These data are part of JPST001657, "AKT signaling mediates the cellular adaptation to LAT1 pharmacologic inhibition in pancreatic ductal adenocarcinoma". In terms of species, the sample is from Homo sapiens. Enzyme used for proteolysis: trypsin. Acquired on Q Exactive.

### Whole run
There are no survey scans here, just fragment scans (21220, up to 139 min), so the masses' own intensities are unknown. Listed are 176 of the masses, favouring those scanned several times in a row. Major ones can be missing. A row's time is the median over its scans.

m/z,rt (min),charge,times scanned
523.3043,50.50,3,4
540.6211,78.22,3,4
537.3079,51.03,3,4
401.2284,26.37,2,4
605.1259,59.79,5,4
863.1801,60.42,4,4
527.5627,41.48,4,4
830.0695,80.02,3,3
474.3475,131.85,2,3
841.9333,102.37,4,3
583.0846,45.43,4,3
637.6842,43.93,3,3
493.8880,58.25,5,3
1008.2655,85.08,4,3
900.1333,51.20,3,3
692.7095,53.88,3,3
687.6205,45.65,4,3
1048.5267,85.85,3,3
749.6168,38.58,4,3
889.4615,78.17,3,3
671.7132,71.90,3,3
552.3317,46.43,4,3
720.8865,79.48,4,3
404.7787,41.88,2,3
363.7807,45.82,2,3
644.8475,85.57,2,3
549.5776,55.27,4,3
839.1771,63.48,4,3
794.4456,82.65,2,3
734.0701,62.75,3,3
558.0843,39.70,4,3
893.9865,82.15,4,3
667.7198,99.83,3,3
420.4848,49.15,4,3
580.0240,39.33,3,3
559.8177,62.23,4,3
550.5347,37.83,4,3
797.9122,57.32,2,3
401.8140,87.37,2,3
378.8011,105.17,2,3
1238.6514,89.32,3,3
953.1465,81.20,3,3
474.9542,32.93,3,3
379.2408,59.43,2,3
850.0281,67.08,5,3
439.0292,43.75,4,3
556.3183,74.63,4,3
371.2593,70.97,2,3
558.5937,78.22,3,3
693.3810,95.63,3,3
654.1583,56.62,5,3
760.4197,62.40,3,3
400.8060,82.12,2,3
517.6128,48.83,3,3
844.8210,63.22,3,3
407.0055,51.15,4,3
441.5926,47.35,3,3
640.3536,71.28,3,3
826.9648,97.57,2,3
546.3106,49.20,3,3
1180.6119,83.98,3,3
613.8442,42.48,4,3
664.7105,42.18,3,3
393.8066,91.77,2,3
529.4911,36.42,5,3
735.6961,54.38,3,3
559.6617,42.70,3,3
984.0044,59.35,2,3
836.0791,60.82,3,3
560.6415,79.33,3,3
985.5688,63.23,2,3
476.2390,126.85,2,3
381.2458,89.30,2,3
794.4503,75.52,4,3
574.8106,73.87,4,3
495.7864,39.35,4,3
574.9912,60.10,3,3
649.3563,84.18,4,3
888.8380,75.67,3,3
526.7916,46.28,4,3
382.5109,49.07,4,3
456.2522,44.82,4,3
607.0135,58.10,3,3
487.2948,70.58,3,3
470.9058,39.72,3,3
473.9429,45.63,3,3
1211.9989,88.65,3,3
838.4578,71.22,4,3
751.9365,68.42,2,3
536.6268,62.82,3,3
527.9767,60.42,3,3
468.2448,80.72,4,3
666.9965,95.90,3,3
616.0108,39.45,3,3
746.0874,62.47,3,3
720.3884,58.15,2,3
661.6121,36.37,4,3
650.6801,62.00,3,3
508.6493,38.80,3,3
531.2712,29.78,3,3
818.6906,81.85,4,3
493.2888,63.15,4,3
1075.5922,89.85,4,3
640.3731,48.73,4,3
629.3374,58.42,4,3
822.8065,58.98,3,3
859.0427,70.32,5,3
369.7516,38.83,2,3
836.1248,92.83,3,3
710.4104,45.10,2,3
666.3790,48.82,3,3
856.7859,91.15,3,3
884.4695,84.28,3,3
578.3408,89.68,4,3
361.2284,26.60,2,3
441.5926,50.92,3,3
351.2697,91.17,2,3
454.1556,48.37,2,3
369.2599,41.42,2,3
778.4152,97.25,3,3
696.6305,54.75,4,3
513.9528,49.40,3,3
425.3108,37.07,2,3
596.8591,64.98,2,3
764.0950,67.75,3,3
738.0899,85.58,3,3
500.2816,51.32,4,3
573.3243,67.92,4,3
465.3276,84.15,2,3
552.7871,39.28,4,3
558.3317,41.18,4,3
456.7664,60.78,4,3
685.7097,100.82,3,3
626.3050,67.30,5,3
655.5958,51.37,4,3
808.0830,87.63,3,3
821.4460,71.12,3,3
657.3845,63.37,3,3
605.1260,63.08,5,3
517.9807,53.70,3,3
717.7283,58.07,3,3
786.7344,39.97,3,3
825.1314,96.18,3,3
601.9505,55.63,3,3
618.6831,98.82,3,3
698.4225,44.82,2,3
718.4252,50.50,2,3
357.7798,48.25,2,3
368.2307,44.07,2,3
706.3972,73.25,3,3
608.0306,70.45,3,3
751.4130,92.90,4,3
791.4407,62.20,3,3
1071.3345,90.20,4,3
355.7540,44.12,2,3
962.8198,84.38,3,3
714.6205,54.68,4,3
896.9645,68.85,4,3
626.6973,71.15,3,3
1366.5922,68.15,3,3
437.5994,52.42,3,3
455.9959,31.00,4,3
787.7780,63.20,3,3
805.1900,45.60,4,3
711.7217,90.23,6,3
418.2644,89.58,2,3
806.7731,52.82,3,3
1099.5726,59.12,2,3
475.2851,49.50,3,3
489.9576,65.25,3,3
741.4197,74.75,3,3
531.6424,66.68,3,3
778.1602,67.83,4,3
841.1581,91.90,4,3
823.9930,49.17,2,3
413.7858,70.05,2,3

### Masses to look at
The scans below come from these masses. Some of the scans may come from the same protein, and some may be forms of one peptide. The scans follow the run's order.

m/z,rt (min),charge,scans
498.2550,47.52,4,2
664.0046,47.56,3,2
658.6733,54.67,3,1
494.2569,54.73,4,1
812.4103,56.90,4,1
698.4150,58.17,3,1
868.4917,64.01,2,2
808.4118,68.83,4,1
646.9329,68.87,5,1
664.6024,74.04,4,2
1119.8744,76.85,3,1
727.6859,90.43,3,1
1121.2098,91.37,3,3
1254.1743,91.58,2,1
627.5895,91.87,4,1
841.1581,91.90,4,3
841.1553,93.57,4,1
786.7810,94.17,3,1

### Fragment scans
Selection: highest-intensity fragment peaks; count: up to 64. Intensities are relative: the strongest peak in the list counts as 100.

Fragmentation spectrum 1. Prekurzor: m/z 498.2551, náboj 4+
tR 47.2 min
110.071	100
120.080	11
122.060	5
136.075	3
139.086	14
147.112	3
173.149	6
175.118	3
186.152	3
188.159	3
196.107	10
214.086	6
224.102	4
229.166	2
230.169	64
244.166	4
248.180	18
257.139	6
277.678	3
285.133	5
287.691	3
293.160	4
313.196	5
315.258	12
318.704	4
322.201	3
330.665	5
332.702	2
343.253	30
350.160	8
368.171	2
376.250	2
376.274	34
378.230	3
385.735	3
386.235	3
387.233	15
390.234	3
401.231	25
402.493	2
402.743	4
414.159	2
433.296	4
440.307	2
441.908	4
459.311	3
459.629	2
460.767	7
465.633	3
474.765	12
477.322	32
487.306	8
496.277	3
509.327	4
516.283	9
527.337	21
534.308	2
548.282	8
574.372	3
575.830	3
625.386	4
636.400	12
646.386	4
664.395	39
Leading candidate: [TMT6plex]-IPSHHFM[Oxidation]PGS[Phospho]PTK[TMT6plex], probability 99%
Peak annotations:
110.071: H immonium
120.080: F immonium
230.169: intact tag
257.139: internal-HF-CO
285.133: internal-HF
287.691: y3++
315.258: a1
322.201: y4-H3PO4++
332.702: b4++
343.253: b1
376.274: y1
401.231: b5++
440.307: b2
459.311: y2-H2O
474.765: b6++
477.322: y2
509.327: b3-H2O
527.337: b3
548.282: b7++
574.372: y3
636.400: a4
646.386: b4-H2O
664.395: b4

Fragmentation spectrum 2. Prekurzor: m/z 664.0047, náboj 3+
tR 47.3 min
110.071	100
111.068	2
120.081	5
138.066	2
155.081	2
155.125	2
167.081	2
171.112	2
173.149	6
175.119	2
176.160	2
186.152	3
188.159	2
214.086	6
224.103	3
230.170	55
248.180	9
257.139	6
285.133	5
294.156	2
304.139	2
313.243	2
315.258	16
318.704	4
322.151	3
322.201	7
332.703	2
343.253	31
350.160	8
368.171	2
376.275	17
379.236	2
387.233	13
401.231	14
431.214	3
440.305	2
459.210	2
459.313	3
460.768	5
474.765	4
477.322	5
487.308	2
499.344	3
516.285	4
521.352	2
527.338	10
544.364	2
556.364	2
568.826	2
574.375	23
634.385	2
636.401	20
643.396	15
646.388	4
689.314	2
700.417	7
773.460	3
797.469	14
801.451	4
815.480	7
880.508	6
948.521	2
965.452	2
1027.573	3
Same neutral mass as scan 1, at another charge and at about the same time. Recurring here: that scan's b2, b3, b4++, b5++, b6++, y1, y2 and y3.
Leading candidate: [TMT6plex]-IPSHHFM[Oxidation]PGS[Phospho]PTK[TMT6plex], probability 99%
Peak annotations:
110.071: H immonium
120.081: F immonium
155.081: internal-PG
230.170: intact tag
257.139: internal-HF-CO
285.133: internal-HF
304.139: internal-PSH-H2O
315.258: a1
322.151: internal-PSH
322.201: y4-H3PO4++
332.703: b4++
343.253: b1
376.275: y1
401.231: b5++
440.305: b2
459.210: internal-PSHH
459.313: y2-H2O
474.765: b6++
477.322: y2
499.344: a3
527.338: b3
556.364: y3-H2O
574.375: y3
643.396: y4-H3PO4
646.388: b4-H2O
700.417: y5-H3PO4
773.460: a5
797.469: y6-H3PO4
801.451: b5
948.521: b6

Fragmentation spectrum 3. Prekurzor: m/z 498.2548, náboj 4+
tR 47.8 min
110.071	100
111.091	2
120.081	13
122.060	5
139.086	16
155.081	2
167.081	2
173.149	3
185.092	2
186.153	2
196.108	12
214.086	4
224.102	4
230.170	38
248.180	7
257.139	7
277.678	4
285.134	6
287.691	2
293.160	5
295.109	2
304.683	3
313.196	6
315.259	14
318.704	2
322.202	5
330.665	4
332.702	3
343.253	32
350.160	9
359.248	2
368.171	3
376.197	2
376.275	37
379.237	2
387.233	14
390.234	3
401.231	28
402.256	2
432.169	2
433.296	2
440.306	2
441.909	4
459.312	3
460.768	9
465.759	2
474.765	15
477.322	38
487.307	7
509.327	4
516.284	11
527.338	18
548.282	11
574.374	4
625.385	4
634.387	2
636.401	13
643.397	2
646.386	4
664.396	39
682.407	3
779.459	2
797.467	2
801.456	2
The same precursor as scan 1. The peaks in common include that scan's b4++, b5++, b6++, b7++, y1, y2, y3 and y3++.
Leading candidate: [TMT6plex]-IPSHHFM[Oxidation]PGS[Phospho]PTK[TMT6plex], probability 99%
Peak annotations:
110.071: H immonium
120.081: F immonium
155.081: internal-PG
167.081: internal-PS-H2O
185.092: internal-PS
230.170: intact tag
257.139: internal-HF-CO
285.134: internal-HF
287.691: y3++
295.109: internal-FM[Oxidation]
315.259: a1
322.202: y4-H3PO4++
332.702: b4++
343.253: b1
359.248: y1-NH3
376.275: y1
401.231: b5++
432.169: internal-HFM[Oxidation]
440.306: b2
459.312: y2-H2O
465.759: b6-H2O++
474.765: b6++
477.322: y2
509.327: b3-H2O
527.338: b3
548.282: b7++
574.374: y3
636.401: a4
643.397: y4-H3PO4
646.386: b4-H2O
664.396: b4
797.467: y6-H3PO4
801.456: b5

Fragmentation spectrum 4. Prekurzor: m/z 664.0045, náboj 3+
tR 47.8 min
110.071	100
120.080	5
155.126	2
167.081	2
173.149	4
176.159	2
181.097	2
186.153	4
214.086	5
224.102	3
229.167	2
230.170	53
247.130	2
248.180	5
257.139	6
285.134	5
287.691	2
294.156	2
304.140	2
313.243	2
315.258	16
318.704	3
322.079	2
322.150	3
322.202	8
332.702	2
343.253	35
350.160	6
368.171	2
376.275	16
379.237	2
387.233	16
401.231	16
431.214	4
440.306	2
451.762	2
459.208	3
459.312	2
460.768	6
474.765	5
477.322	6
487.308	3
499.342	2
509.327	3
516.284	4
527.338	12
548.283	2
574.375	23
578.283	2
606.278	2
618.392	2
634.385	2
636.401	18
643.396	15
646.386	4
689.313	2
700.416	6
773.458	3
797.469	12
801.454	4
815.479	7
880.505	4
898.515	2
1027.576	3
Same neutral mass as scan 1, at another charge. Shared peaks include that scan's b4++, b5++, b6++, b7++, y1, y2, y3 and y3++.
Leading candidate: [TMT6plex]-IPSHHFM[Oxidation]PGS[Phospho]PTK[TMT6plex], probability 99%
Peak annotations:
110.071: H immonium
120.080: F immonium
230.170: intact tag
257.139: internal-HF-CO
285.134: internal-HF
287.691: y3++
304.140: internal-PSH-H2O
315.258: a1
322.079: internal-PGS[Phospho]
322.150: internal-PSH
322.202: y4-H3PO4++
332.702: b4++
343.253: b1
376.275: y1
401.231: b5++
440.306: b2
459.208: internal-PSHH
459.312: y2-H2O
474.765: b6++
477.322: y2
499.342: a3
509.327: b3-H2O
527.338: b3
548.283: b7++
574.375: y3
606.278: internal-PSHHF
643.396: y4-H3PO4
646.386: b4-H2O
700.416: y5-H3PO4
773.458: a5
797.469: y6-H3PO4
801.454: b5

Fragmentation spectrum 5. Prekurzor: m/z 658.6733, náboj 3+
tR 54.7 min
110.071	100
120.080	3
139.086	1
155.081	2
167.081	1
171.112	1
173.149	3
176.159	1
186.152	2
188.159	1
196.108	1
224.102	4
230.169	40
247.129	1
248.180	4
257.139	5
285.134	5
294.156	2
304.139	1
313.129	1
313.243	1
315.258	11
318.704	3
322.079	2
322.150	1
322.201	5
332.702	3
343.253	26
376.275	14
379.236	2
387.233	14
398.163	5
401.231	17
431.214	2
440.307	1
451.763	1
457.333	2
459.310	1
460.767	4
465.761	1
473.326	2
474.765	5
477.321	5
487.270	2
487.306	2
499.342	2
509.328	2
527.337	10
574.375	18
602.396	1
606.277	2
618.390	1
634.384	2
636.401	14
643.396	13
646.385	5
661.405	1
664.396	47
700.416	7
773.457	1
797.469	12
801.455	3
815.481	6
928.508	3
Relative to scan 3, this peptide measures about 15.99 Da lighter. Recurring here: that scan's b4, b4++, b5, b5++, b6++, y1, y2 and y3.
Leading candidate: [TMT6plex]-IPSHHFMPGS[Phospho]PTK[TMT6plex], probability 99%
Peak annotations:
110.071: H immonium
120.080: F immonium
155.081: internal-PG
230.169: intact tag
257.139: internal-HF-CO
285.134: internal-HF
304.139: internal-PSH-H2O
315.258: a1
322.079: internal-PGS[Phospho]
322.150: internal-PSH
322.201: y4-H3PO4++
332.702: b4++
343.253: b1
376.275: y1
401.231: b5++
440.307: b2
459.310: y2-H2O
465.761: b6-H2O++
474.765: b6++
477.321: y2
499.342: a3
509.328: b3-H2O
527.337: b3
574.375: y3
606.277: internal-PSHHF
636.401: a4
643.396: y4-H3PO4
646.385: b4-H2O
664.396: b4
700.416: y5-H3PO4
773.457: a5
797.469: y6-H3PO4
801.455: b5
928.508: y7-H3PO4

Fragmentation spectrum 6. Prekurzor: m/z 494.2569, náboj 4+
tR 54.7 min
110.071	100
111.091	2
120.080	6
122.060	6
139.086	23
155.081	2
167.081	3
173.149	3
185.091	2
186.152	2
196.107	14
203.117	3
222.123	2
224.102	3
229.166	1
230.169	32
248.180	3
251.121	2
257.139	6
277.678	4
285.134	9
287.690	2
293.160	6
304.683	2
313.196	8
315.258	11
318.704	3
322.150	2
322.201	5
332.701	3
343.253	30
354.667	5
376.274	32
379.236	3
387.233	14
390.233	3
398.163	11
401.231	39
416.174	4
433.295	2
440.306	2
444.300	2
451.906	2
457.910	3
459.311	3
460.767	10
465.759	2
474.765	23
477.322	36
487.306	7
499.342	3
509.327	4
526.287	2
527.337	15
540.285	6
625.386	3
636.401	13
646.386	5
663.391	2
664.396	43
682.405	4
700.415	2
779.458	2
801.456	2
Same neutral mass as scan 5, at another charge and at about the same time. The peaks in common include scan 5's b3, b4, b4++, b5, b5++, b6++, y1 and y2.
Leading candidate: [TMT6plex]-IPSHHFMPGS[Phospho]PTK[TMT6plex], probability 98%
Peak annotations:
110.071: H immonium
120.080: F immonium
155.081: internal-PG
167.081: internal-PS-H2O
185.091: internal-PS
230.169: intact tag
257.139: internal-HF-CO
285.134: internal-HF
287.690: y3++
315.258: a1
322.150: internal-PSH
322.201: y4-H3PO4++
332.701: b4++
343.253: b1
376.274: y1
401.231: b5++
416.174: internal-HFM
440.306: b2
459.311: y2-H2O
465.759: b6-H2O++
474.765: b6++
477.322: y2
499.342: a3
509.327: b3-H2O
527.337: b3
540.285: b7++
636.401: a4
646.386: b4-H2O
664.396: b4
700.415: y5-H3PO4
801.456: b5

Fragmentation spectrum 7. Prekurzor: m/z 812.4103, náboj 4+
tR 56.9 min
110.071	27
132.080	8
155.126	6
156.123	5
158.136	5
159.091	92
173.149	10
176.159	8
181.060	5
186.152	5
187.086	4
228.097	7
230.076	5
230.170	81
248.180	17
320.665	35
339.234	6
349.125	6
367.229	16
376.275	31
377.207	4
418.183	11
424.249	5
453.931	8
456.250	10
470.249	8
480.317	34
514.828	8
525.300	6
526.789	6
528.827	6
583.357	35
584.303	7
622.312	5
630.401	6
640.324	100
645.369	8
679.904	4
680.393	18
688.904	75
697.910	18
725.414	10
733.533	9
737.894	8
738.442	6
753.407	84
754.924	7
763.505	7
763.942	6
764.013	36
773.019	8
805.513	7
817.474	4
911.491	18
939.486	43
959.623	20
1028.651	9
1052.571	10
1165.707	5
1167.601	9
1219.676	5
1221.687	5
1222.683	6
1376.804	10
Leading candidate: [TMT6plex]-HGTDLWIDNM[Oxidation]SSAVPNHS[Phospho]PEK[TMT6plex]K[TMT6plex], probability 99%
Peak annotations:
110.071: H immonium
159.091: W immonium
230.076: internal-DN
230.170: intact tag
320.665: b4++
339.234: a1
367.229: b1
376.275: y1
377.207: b5++
424.249: b2
470.249: b6++
480.317: y4++
514.828: y5-H3PO4++
525.300: b3
526.789: b7++
583.357: y6-H3PO4++
584.303: b8++
622.312: b4-H2O
640.324: b4
688.904: y8-H3PO4++
725.414: a5
733.533: y2
737.894: y8++
738.442: y9-H3PO4++
753.407: b5
817.474: y11-H3PO4++
911.491: a6
939.486: b6
959.623: y4
1028.651: y5-H3PO4
1052.571: b7
1165.707: y6-H3PO4
1167.601: b8
1376.804: y8-H3PO4

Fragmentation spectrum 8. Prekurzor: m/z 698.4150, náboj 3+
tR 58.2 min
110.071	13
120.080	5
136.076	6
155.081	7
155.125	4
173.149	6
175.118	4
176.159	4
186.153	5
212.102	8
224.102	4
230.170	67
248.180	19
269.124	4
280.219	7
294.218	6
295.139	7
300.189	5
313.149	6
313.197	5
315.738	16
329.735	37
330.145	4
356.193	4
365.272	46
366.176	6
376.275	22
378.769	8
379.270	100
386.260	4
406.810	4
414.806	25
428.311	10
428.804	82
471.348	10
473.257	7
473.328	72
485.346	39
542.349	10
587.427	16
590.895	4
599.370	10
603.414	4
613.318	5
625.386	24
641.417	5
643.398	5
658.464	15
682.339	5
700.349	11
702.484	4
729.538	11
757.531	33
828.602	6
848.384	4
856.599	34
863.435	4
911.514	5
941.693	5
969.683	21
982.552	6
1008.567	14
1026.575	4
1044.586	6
Leading candidate: [TMT6plex]-K[TMT6plex]AVVLPGGTATS[Phospho]PK[TMT6plex], probability 95%
Peak annotations:
155.081: internal-PG
212.102: internal-PGG
230.170: intact tag
294.218: b1++
313.149: internal-PGGT
329.735: b2++
376.275: y1
379.270: b3++
428.804: b4++
473.328: y2
485.346: b5++
542.349: y3-H3PO4
587.427: b1
590.895: b8++
641.417: b9++
643.398: y4-H3PO4
658.464: b2
729.538: a3
757.531: b3
828.602: a4
856.599: b4
941.693: a5
969.683: b5
1026.575: y9-H3PO4

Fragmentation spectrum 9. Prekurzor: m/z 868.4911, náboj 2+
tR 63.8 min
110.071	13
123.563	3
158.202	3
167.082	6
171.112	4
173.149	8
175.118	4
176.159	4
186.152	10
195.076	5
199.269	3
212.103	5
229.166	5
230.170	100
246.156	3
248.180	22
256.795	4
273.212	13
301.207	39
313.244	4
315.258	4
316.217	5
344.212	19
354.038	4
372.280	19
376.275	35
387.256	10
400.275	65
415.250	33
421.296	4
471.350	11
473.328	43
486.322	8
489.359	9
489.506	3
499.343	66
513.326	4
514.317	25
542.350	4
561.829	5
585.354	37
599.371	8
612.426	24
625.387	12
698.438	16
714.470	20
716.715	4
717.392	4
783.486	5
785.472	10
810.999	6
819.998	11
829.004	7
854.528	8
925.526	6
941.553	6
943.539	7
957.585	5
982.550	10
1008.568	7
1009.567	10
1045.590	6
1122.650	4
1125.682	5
Against scan 8, this peptide measures about 357.26 Da lighter. The peaks in common include that scan's y1 and y2. Shifted by that mass: that scan's b2 to 301.207 (b1 here), b3 to 400.275 (b2 here), b4 to 499.343 (b3 here), b5 to 612.426 (b4 here).
Leading candidate: [TMT6plex]-AVVLPGGTATS[Phospho]PK[TMT6plex], probability 85% / [TMT6plex]-AVVLPGGT[Phospho]ATSPK[TMT6plex], probability 10% / [TMT6plex]-AVVLPGGTAT[Phospho]SPK[TMT6plex], probability 5%
Localization is not certain.
Peak annotations (top candidate):
212.103: internal-PGG
230.170: intact tag
273.212: a1
301.207: b1
372.280: a2
376.275: y1
400.275: b2
471.350: a3
473.328: y2
499.343: b3
542.350: y3-H3PO4
612.426: b4

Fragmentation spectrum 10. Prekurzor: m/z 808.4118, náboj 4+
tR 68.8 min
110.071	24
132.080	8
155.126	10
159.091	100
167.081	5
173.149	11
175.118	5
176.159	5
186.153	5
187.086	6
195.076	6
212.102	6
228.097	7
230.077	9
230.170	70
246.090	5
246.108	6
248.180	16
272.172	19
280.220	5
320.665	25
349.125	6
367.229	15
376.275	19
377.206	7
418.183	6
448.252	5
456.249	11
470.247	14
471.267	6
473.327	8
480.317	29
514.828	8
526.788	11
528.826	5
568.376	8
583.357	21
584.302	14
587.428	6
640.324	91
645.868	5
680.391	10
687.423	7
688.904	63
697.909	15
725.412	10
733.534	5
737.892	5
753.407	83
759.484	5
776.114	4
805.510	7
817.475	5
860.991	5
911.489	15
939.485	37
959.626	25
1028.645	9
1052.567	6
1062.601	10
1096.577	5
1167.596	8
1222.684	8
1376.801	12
Against scan 7, the neutral mass is about 15.99 Da lighter. Shared peaks include that scan's b7++, b8, b8++, y1, y2, y4, y4++ and y8++.
Leading candidate: [TMT6plex]-HGTDLWIDNMSSAVPNHS[Phospho]PEK[TMT6plex]K[TMT6plex], probability 99%
Peak annotations:
110.071: H immonium
159.091: W immonium
212.102: internal-PN
228.097: internal-SSA-H2O
230.077: internal-DN
230.170: intact tag
246.090: internal-NM
246.108: internal-SSA
320.665: b4++
367.229: b1
376.275: y1
377.206: b5++
470.247: b6++
480.317: y4++
514.828: y5-H3PO4++
526.788: b7++
583.357: y6-H3PO4++
584.302: b8++
640.324: b4
688.904: y8-H3PO4++
725.412: a5
733.534: y2
737.892: y8++
753.407: b5
817.475: y11-H3PO4++
860.991: y12-H3PO4++
911.489: a6
939.485: b6
959.626: y4
1028.645: y5-H3PO4
1052.567: b7
1167.596: b8
1376.801: y8-H3PO4

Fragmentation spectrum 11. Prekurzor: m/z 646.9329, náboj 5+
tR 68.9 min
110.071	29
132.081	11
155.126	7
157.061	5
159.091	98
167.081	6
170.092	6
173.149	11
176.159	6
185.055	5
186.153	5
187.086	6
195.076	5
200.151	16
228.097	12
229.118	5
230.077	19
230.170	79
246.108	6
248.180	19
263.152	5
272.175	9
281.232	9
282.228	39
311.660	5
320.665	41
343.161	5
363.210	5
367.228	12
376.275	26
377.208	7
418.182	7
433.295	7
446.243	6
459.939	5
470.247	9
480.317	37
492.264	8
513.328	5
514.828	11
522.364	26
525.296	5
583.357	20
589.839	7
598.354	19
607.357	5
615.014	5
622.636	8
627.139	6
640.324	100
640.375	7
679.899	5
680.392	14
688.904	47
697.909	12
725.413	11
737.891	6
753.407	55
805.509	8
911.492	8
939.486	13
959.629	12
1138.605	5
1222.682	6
Same neutral mass as scan 10, at another charge and at about the same time. The peaks in common include scan 10's b5, b5++, b6, b6++, y1, y4, y4++ and y8++.
Leading candidate: [TMT6plex]-HGTDLWIDNMSSAVPNHS[Phospho]PEK[TMT6plex]K[TMT6plex], probability 99%
Peak annotations:
110.071: H immonium
159.091: W immonium
228.097: internal-SSA-H2O
229.118: internal-DL
230.077: internal-DN
230.170: intact tag
246.108: internal-SSA
263.152: b3++
311.660: b4-H2O++
320.665: b4++
343.161: internal-IDN
367.228: b1
376.275: y1
377.208: b5++
470.247: b6++
480.317: y4++
492.264: y8+++
514.828: y5-H3PO4++
525.296: b3
583.357: y6-H3PO4++
640.324: b4
640.375: y7-H3PO4++
688.904: y8-H3PO4++
725.413: a5
737.891: y8++
753.407: b5
911.492: a6
939.486: b6
959.629: y4

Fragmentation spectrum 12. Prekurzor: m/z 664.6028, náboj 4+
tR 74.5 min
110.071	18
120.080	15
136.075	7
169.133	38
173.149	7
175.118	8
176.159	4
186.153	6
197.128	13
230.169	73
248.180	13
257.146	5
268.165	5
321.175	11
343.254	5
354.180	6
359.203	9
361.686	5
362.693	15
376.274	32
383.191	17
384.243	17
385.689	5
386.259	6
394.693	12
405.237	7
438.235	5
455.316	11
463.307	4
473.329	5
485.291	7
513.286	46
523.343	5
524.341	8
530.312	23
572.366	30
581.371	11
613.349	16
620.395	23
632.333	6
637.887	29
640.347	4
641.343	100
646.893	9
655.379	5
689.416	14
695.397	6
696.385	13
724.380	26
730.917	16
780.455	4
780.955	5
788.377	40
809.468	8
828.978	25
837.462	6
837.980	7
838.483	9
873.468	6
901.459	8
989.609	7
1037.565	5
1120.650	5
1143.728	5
Leading candidate: [TMT6plex]-PGEQM[Oxidation]IPVADMPK[TMT6plex]S[Phospho]PFK[TMT6plex], probability 99%
Peak annotations:
120.080: F immonium
169.133: internal-PV-CO
197.128: internal-PV
230.169: intact tag
268.165: internal-PVA
376.274: y1
383.191: internal-PVAD
384.243: b2
385.689: y4-NH3++
455.316: internal-PK[TMT6plex]
485.291: a3
513.286: b3
523.343: y2
572.366: y6-H3PO4++
613.349: a4
620.395: y3
637.887: y7-H3PO4++
641.343: b4
689.416: y4-H3PO4
695.397: y8-H3PO4++
724.380: b5-CH4SO
730.917: y9-H3PO4++
780.455: y10-H3PO4++
780.955: y10-H3PO4++ isotope
788.377: b5
828.978: y11-H3PO4++
837.462: b6-CH4SO
873.468: a6
901.459: b6
1143.728: y6-H3PO4

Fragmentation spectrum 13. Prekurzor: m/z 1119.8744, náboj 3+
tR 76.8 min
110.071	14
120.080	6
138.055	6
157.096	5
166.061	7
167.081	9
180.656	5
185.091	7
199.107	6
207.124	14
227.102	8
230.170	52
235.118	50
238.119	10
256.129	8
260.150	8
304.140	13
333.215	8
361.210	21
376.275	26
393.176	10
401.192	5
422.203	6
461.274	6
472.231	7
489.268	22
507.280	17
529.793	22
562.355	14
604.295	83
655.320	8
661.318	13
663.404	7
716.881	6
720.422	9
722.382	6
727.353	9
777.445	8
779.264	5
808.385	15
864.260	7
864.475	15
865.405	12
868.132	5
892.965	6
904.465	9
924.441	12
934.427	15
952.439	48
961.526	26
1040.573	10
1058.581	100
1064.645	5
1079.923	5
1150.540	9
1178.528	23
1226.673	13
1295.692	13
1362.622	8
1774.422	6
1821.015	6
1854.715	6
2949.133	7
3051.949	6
Leading candidate: [TMT6plex]-MQN[Deamidated]GFGS[Phospho]PEPSLPGTPHSPAPPSGGTWK[TMT6plex], probability 90%
Peak annotations:
110.071: H immonium
120.080: F immonium
157.096: internal-PS-CO
167.081: internal-PS-H2O
185.091: internal-PS
199.107: internal-TP
207.124: internal-PH-CO
227.102: internal-PE
230.170: intact tag
235.118: internal-PH
238.119: internal-PGT-H2O
256.129: internal-PGT
333.215: a1
361.210: b1
376.275: y1
461.274: a2
489.268: b2
529.793: y8++
562.355: y2
604.295: b3
661.318: b4
663.404: y3
716.881: y12-H2O++
720.422: y4
777.445: y5
808.385: b5
864.475: y6
865.405: b6
892.965: y16-H2O++
934.427: b7-H3PO4
961.526: y7
1040.573: y8-H2O
1058.581: y8
1226.673: y10
1295.692: y11-H2O

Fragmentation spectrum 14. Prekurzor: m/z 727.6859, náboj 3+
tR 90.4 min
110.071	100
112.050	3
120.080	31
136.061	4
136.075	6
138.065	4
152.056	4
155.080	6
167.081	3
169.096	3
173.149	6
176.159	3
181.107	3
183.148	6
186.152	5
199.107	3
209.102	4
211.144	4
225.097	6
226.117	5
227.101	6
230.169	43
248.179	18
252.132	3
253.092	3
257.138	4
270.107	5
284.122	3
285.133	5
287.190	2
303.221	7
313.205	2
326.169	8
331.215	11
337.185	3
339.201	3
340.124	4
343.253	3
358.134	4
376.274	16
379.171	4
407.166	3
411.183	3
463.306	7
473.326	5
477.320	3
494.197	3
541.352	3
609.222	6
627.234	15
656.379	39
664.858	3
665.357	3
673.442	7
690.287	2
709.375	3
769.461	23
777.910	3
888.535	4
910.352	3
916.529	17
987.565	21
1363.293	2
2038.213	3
Leading candidate: [TMT6plex]-TPLDLFAHFGPEPGDHSD, probability 99%
Peak annotations:
110.071: H immonium
120.080: F immonium
155.080: internal-GP
181.107: internal-AH-CO
183.148: internal-PL-CO
199.107: internal-PE-CO
209.102: internal-AH
211.144: internal-PL
225.097: internal-HS
227.101: internal-PE
230.169: intact tag
253.092: internal-DH
257.138: internal-HF-CO
270.107: internal-PGD
284.122: internal-GPE
285.133: internal-HF
303.221: a1
326.169: internal-PLD
331.215: b1
340.124: y3-H2O
358.134: y3
407.166: internal-PGDH
494.197: internal-PGDHS
541.352: b3
609.222: y6-H2O
627.234: y6
656.379: b4
664.858: b10++
665.357: b10++ isotope
769.461: b5
777.910: b12++
888.535: a6
910.352: y9
916.529: b6
987.565: b7

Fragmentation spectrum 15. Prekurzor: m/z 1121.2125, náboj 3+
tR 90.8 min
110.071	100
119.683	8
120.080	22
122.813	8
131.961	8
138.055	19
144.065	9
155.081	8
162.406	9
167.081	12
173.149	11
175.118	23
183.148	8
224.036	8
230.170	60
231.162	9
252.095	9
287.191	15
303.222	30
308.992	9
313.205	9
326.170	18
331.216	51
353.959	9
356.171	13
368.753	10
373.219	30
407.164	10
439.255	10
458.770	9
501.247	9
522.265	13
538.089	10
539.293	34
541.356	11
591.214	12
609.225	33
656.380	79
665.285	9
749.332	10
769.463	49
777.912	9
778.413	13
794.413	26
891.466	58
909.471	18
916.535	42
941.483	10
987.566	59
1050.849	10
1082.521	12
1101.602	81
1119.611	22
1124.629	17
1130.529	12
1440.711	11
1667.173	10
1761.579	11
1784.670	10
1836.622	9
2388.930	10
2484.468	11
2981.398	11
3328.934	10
Relative to scan 14, the neutral mass is about 1180.58 Da heavier. The peaks in common include scan 14's b1, b3, b4, b5, b6, b7 and b12++.
Leading candidate: [TMT6plex]-TPLDLFAHFGPEPGDHSDPLPPSAPS[Phospho]PTR, probability 95%
Peak annotations:
110.071: H immonium
120.080: F immonium
155.081: internal-GP
175.118: y1
230.170: intact tag
303.222: a1
326.170: internal-PLD
331.216: b1
356.171: internal-FAH
373.219: y3
407.164: internal-PGDH
439.255: internal-PLDL
539.293: y5-H3PO4
541.356: b3
609.225: internal-PGDHSD
656.380: b4
769.463: b5
777.912: b12++
778.413: b12++ isotope
794.413: y8-H3PO4
891.466: y9-H3PO4
916.535: b6
987.566: b7
1101.602: y11-H3PO4
1124.629: b8
1130.529: b19++
1440.711: y14-H3PO4

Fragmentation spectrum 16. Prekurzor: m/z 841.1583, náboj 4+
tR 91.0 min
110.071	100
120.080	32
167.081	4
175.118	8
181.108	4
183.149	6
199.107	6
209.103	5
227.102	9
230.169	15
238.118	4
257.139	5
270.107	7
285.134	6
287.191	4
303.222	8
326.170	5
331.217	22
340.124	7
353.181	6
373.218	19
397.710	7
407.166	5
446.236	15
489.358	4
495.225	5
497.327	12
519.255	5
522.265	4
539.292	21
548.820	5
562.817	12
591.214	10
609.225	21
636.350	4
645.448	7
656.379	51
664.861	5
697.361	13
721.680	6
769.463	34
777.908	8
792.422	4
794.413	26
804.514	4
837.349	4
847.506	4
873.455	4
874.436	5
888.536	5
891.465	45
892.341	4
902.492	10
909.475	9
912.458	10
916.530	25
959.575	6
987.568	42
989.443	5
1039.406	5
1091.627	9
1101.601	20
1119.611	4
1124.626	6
Same neutral mass as scan 15, at another charge and at about the same time. Recurring here: scan 15's b4, b5, b6, b7, b8, b12++, y1 and y3.
Leading candidate: [TMT6plex]-TPLDLFAHFGPEPGDHSDPLPPSAPS[Phospho]PTR, probability 98%
Peak annotations:
110.071: H immonium
120.080: F immonium
175.118: y1
181.108: internal-AH-CO
199.107: internal-PT
209.103: internal-AH
227.102: internal-PE
230.169: intact tag
257.139: internal-HF-CO
270.107: internal-PGD
285.134: internal-HF
303.222: a1
326.170: internal-PLD
331.217: b1
340.124: internal-DHS
353.181: internal-PPSA
373.218: y3
397.710: y8-H3PO4++
407.166: internal-PGDH
446.236: y9-H3PO4++
495.225: y9++
539.292: y5-H3PO4
562.817: b8++
609.225: internal-PGDHSD
636.350: b9++
656.379: b4
664.861: b10++
697.361: y7-H3PO4
721.680: b18+++
769.463: b5
777.908: b12++
794.413: y8-H3PO4
888.536: a6
891.465: y9-H3PO4
912.458: b15++
916.530: b6
959.575: a7
987.568: b7
989.443: y9
1101.601: y11-H3PO4
1124.626: b8

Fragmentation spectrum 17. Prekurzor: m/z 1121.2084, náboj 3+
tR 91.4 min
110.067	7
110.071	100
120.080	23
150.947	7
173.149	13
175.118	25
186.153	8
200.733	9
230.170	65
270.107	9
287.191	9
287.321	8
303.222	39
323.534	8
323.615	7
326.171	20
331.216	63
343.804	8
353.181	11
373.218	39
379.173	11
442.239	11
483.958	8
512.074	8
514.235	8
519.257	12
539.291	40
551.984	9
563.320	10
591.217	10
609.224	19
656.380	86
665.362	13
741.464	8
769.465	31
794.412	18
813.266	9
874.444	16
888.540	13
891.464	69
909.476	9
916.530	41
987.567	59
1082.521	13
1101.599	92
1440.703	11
Same neutral mass as scan 16, in a different charge state and at about the same time. Recurring here: scan 16's b1, b4, b5, b6, b7, y1 and y3.
Leading candidate: [TMT6plex]-TPLDLFAHFGPEPGDHSDPLPPSAPS[Phospho]PTR, probability 90%
Peak annotations:
110.071: H immonium
120.080: F immonium
175.118: y1
230.170: intact tag
270.107: internal-PGD
303.222: a1
326.171: internal-PLD
331.216: b1
353.181: internal-PPSA
373.218: y3
442.239: y4-H3PO4
539.291: y5-H3PO4
563.320: internal-PLPPSA
609.224: internal-PGDHSD
656.380: b4
741.464: a5
769.465: b5
794.412: y8-H3PO4
888.540: a6
891.464: y9-H3PO4
916.530: b6
987.567: b7
1101.599: y11-H3PO4

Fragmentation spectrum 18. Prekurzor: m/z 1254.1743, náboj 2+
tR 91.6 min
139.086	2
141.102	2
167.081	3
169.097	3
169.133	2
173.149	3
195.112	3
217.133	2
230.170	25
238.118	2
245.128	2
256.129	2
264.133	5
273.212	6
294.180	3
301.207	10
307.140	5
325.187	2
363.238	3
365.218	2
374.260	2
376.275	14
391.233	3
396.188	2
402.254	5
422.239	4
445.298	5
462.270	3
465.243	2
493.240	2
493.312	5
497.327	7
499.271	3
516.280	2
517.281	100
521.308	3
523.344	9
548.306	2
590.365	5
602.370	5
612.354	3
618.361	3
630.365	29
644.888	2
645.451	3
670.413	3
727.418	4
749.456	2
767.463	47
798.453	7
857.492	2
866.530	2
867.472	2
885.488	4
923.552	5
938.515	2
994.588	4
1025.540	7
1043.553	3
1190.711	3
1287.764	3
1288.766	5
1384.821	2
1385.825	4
Leading candidate: [TMT6plex]-ATDIPASAS[Phospho]PPPVAGVPFFK[TMT6plex], probability 95%
Peak annotations:
141.102: internal-PA-CO
169.097: internal-PA
195.112: internal-PP
217.133: internal-PF-CO
230.170: intact tag
238.118: internal-PAS-H2O
245.128: internal-PF
256.129: internal-PAS
273.212: a1
294.180: internal-PPV
301.207: b1
325.187: internal-PVAG
365.218: internal-PPVA
374.260: a2
376.275: y1
391.233: internal-PPPV
402.254: b2
422.239: internal-PPVAG
462.270: internal-PPPVA
499.271: b3-H2O
517.281: b3
521.308: internal-PPVAGV
523.344: y2
602.370: a4
612.354: b4-H2O
630.365: b4
670.413: y3
727.418: b5
749.456: y4-H2O
767.463: y4
798.453: b6
857.492: a7
866.530: y5
867.472: b7-H2O
885.488: b7
923.552: y6
938.515: b8-H2O
994.588: y7
1025.540: b9-H3PO4
1190.711: y9
1287.764: y10
1384.821: y11

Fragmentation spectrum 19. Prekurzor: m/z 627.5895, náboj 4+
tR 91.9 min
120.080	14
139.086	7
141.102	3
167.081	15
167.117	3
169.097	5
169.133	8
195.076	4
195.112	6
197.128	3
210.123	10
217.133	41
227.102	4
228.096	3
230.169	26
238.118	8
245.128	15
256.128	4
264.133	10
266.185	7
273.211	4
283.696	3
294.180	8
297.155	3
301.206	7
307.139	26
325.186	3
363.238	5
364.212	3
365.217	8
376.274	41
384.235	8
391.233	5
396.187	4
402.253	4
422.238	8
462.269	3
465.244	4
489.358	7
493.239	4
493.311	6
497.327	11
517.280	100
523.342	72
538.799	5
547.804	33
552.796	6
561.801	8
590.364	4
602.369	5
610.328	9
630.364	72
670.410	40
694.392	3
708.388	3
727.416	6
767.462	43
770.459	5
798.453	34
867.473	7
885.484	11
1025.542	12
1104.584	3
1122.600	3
The same neutral mass as scan 18, in a different charge state and at about the same time. Shared peaks include scan 18's b4, b5, b6, b7, y1, y2, y3 and y4.
Leading candidate: [TMT6plex]-ATDIPASAS[Phospho]PPPVAGVPFFK[TMT6plex], probability 98%
Peak annotations:
120.080: F immonium
141.102: internal-PA-CO
167.117: internal-PP-CO
169.097: internal-PA
169.133: internal-PV-CO
195.112: internal-PP
197.128: internal-PV
217.133: internal-PF-CO
230.169: intact tag
238.118: internal-PAS-H2O
245.128: internal-PF
256.128: internal-PAS
273.211: a1
294.180: internal-PPV
301.206: b1
325.186: internal-PVAG
365.217: internal-PPVA
376.274: y1
384.235: y4++
391.233: internal-PPPV
402.253: b2
422.238: internal-PPVAG
462.269: internal-PPPVA
517.280: b3
523.342: y2
602.369: a4
630.364: b4
670.410: y3
727.416: b5
767.462: y4
770.459: a6
798.453: b6
867.473: b7-H2O
885.484: b7
1025.542: b9-H3PO4
1122.600: b10-H3PO4

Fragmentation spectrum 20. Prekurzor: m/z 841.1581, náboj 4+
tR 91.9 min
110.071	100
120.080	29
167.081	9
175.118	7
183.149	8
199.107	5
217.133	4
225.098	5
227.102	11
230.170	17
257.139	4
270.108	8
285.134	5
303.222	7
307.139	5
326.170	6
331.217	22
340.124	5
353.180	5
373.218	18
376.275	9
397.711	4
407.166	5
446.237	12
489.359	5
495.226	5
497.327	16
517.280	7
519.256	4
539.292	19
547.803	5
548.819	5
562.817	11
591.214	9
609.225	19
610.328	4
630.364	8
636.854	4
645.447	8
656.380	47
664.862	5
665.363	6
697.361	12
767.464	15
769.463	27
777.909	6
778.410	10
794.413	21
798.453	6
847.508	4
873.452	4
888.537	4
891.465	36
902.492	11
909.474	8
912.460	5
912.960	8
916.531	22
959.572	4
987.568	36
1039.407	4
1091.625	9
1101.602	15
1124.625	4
The same neutral mass as scan 17, in a different charge state. The peaks in common include that scan's b1, b4, b5, b6, b7, y1 and y3.
Leading candidate: [TMT6plex]-TPLDLFAHFGPEPGDHSDPLPPSAPS[Phospho]PTR, probability 98%
Peak annotations:
110.071: H immonium
120.080: F immonium
175.118: y1
199.107: internal-PT
225.098: internal-HS
227.102: internal-PE
230.170: intact tag
257.139: internal-HF-CO
270.108: internal-PGD
285.134: internal-HF
303.222: a1
326.170: internal-PLD
331.217: b1
340.124: internal-DHS
353.180: internal-PPSA
373.218: y3
397.711: y8-H3PO4++
407.166: internal-PGDH
446.237: y9-H3PO4++
495.226: y9++
539.292: y5-H3PO4
562.817: b8++
609.225: internal-PGDHSD
610.328: y6-H3PO4
656.380: b4
664.862: b10++
665.363: b10++ isotope
697.361: y7-H3PO4
769.463: b5
777.909: b12++
778.410: b12++ isotope
794.413: y8-H3PO4
888.537: a6
891.465: y9-H3PO4
912.460: b15++
912.960: b15++ isotope
916.531: b6
959.572: a7
987.568: b7
1101.602: y11-H3PO4
1124.625: b8

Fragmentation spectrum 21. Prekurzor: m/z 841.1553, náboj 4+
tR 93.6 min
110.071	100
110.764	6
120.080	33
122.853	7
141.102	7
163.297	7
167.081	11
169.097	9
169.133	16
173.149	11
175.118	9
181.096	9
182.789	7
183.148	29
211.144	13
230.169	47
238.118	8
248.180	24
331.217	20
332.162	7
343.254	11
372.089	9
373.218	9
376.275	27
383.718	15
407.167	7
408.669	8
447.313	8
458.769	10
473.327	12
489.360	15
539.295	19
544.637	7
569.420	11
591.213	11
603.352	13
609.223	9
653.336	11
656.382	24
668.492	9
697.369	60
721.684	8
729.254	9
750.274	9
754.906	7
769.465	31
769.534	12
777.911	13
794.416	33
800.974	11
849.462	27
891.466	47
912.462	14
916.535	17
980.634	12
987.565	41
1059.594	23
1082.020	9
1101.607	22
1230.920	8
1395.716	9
Same precursor as scan 20, but 2 min later. Shared peaks include that scan's b4, b5, b6, b7, b12++, b15++, y1 and y3.
Leading candidate: [TMT6plex]-TPLDLFAHFGPEPGDHSDPLPPSAPS[Phospho]PTR, probability 95%
Peak annotations:
110.071: H immonium
120.080: F immonium
141.102: internal-AP-CO
169.097: internal-AP
175.118: y1
183.148: internal-PL-CO
211.144: internal-PL
230.169: intact tag
331.217: b1
373.218: y3
407.167: internal-PGDH
539.295: y5-H3PO4
609.223: internal-PGDHSD
656.382: b4
697.369: y7-H3PO4
721.684: b18+++
769.465: b5
777.911: b12++
794.416: y8-H3PO4
891.466: y9-H3PO4
912.462: b15++
916.535: b6
987.565: b7
1082.020: b18++
1101.607: y11-H3PO4

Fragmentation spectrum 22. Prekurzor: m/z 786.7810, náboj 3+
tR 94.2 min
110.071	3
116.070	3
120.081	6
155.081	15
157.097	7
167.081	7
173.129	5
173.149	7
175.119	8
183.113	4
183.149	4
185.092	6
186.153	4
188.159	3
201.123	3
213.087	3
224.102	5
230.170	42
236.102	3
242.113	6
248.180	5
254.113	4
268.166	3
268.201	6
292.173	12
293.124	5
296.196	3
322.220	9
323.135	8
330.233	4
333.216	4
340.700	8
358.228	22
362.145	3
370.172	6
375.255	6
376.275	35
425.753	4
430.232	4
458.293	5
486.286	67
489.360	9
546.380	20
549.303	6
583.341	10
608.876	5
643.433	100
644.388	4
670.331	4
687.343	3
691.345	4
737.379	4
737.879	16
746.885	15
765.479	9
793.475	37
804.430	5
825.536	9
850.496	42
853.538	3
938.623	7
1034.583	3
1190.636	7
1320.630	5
Leading candidate: no reliable match

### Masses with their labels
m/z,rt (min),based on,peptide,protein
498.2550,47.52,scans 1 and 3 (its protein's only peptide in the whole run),[TMT6plex]-IPSHHFM[Oxidation]PGS[Phospho]PTK[TMT6plex],MSL2 (rests on one peptide)
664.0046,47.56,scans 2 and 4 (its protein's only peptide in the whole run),[TMT6plex]-IPSHHFM[Oxidation]PGS[Phospho]PTK[TMT6plex],MSL2 (rests on one peptide)
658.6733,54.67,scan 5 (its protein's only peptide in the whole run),[TMT6plex]-IPSHHFMPGS[Phospho]PTK[TMT6plex],MSL2 (rests on one peptide)
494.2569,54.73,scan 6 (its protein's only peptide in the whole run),[TMT6plex]-IPSHHFMPGS[Phospho]PTK[TMT6plex],MSL2 (rests on one peptide)
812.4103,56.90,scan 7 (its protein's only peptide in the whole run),[TMT6plex]-HGTDLWIDNM[Oxidation]SSAVPNHS[Phospho]PEK[TMT6plex]K[TMT6plex],ARFGAP2 (rests on one peptide)
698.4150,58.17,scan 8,[TMT6plex]-K[TMT6plex]AVVLPGGTATS[Phospho]PK[TMT6plex],ZNF687
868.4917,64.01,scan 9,[TMT6plex]-AVVLPGGTATS[Phospho]PK[TMT6plex] (site uncertain),ZNF687
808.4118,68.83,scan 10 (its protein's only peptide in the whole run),[TMT6plex]-HGTDLWIDNMSSAVPNHS[Phospho]PEK[TMT6plex]K[TMT6plex],ARFGAP2 (rests on one peptide)
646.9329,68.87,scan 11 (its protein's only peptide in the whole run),[TMT6plex]-HGTDLWIDNMSSAVPNHS[Phospho]PEK[TMT6plex]K[TMT6plex],ARFGAP2 (rests on one peptide)
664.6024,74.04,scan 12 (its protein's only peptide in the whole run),[TMT6plex]-PGEQM[Oxidation]IPVADMPK[TMT6plex]S[Phospho]PFK[TMT6plex],RSBN1L (rests on one peptide)
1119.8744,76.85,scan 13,[TMT6plex]-MQN[Deamidated]GFGS[Phospho]PEPSLPGTPHSPAPPSGGTWK[TMT6plex],ZNF687
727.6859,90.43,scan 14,[TMT6plex]-TPLDLFAHFGPEPGDHSD,ZNF687
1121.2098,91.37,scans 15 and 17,[TMT6plex]-TPLDLFAHFGPEPGDHSDPLPPSAPS[Phospho]PTR,ZNF687
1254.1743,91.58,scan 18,[TMT6plex]-ATDIPASAS[Phospho]PPPVAGVPFFK[TMT6plex],ZNF687
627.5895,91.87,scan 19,[TMT6plex]-ATDIPASAS[Phospho]PPPVAGVPFFK[TMT6plex],ZNF687
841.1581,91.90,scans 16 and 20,[TMT6plex]-TPLDLFAHFGPEPGDHSDPLPPSAPS[Phospho]PTR,ZNF687
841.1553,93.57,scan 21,[TMT6plex]-TPLDLFAHFGPEPGDHSDPLPPSAPS[Phospho]PTR,ZNF687
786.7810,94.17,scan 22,unknown,-

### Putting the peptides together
- Scans 8, 9, 13, 14, 15, 16, 17, 18, 19, 20 and 21: 6 peptides of Zinc finger protein 687 (ZNF687, Q8N1G0). These scans cover residues 123-150, 158-186, 245-264 and 422-435 of its 1237 residues.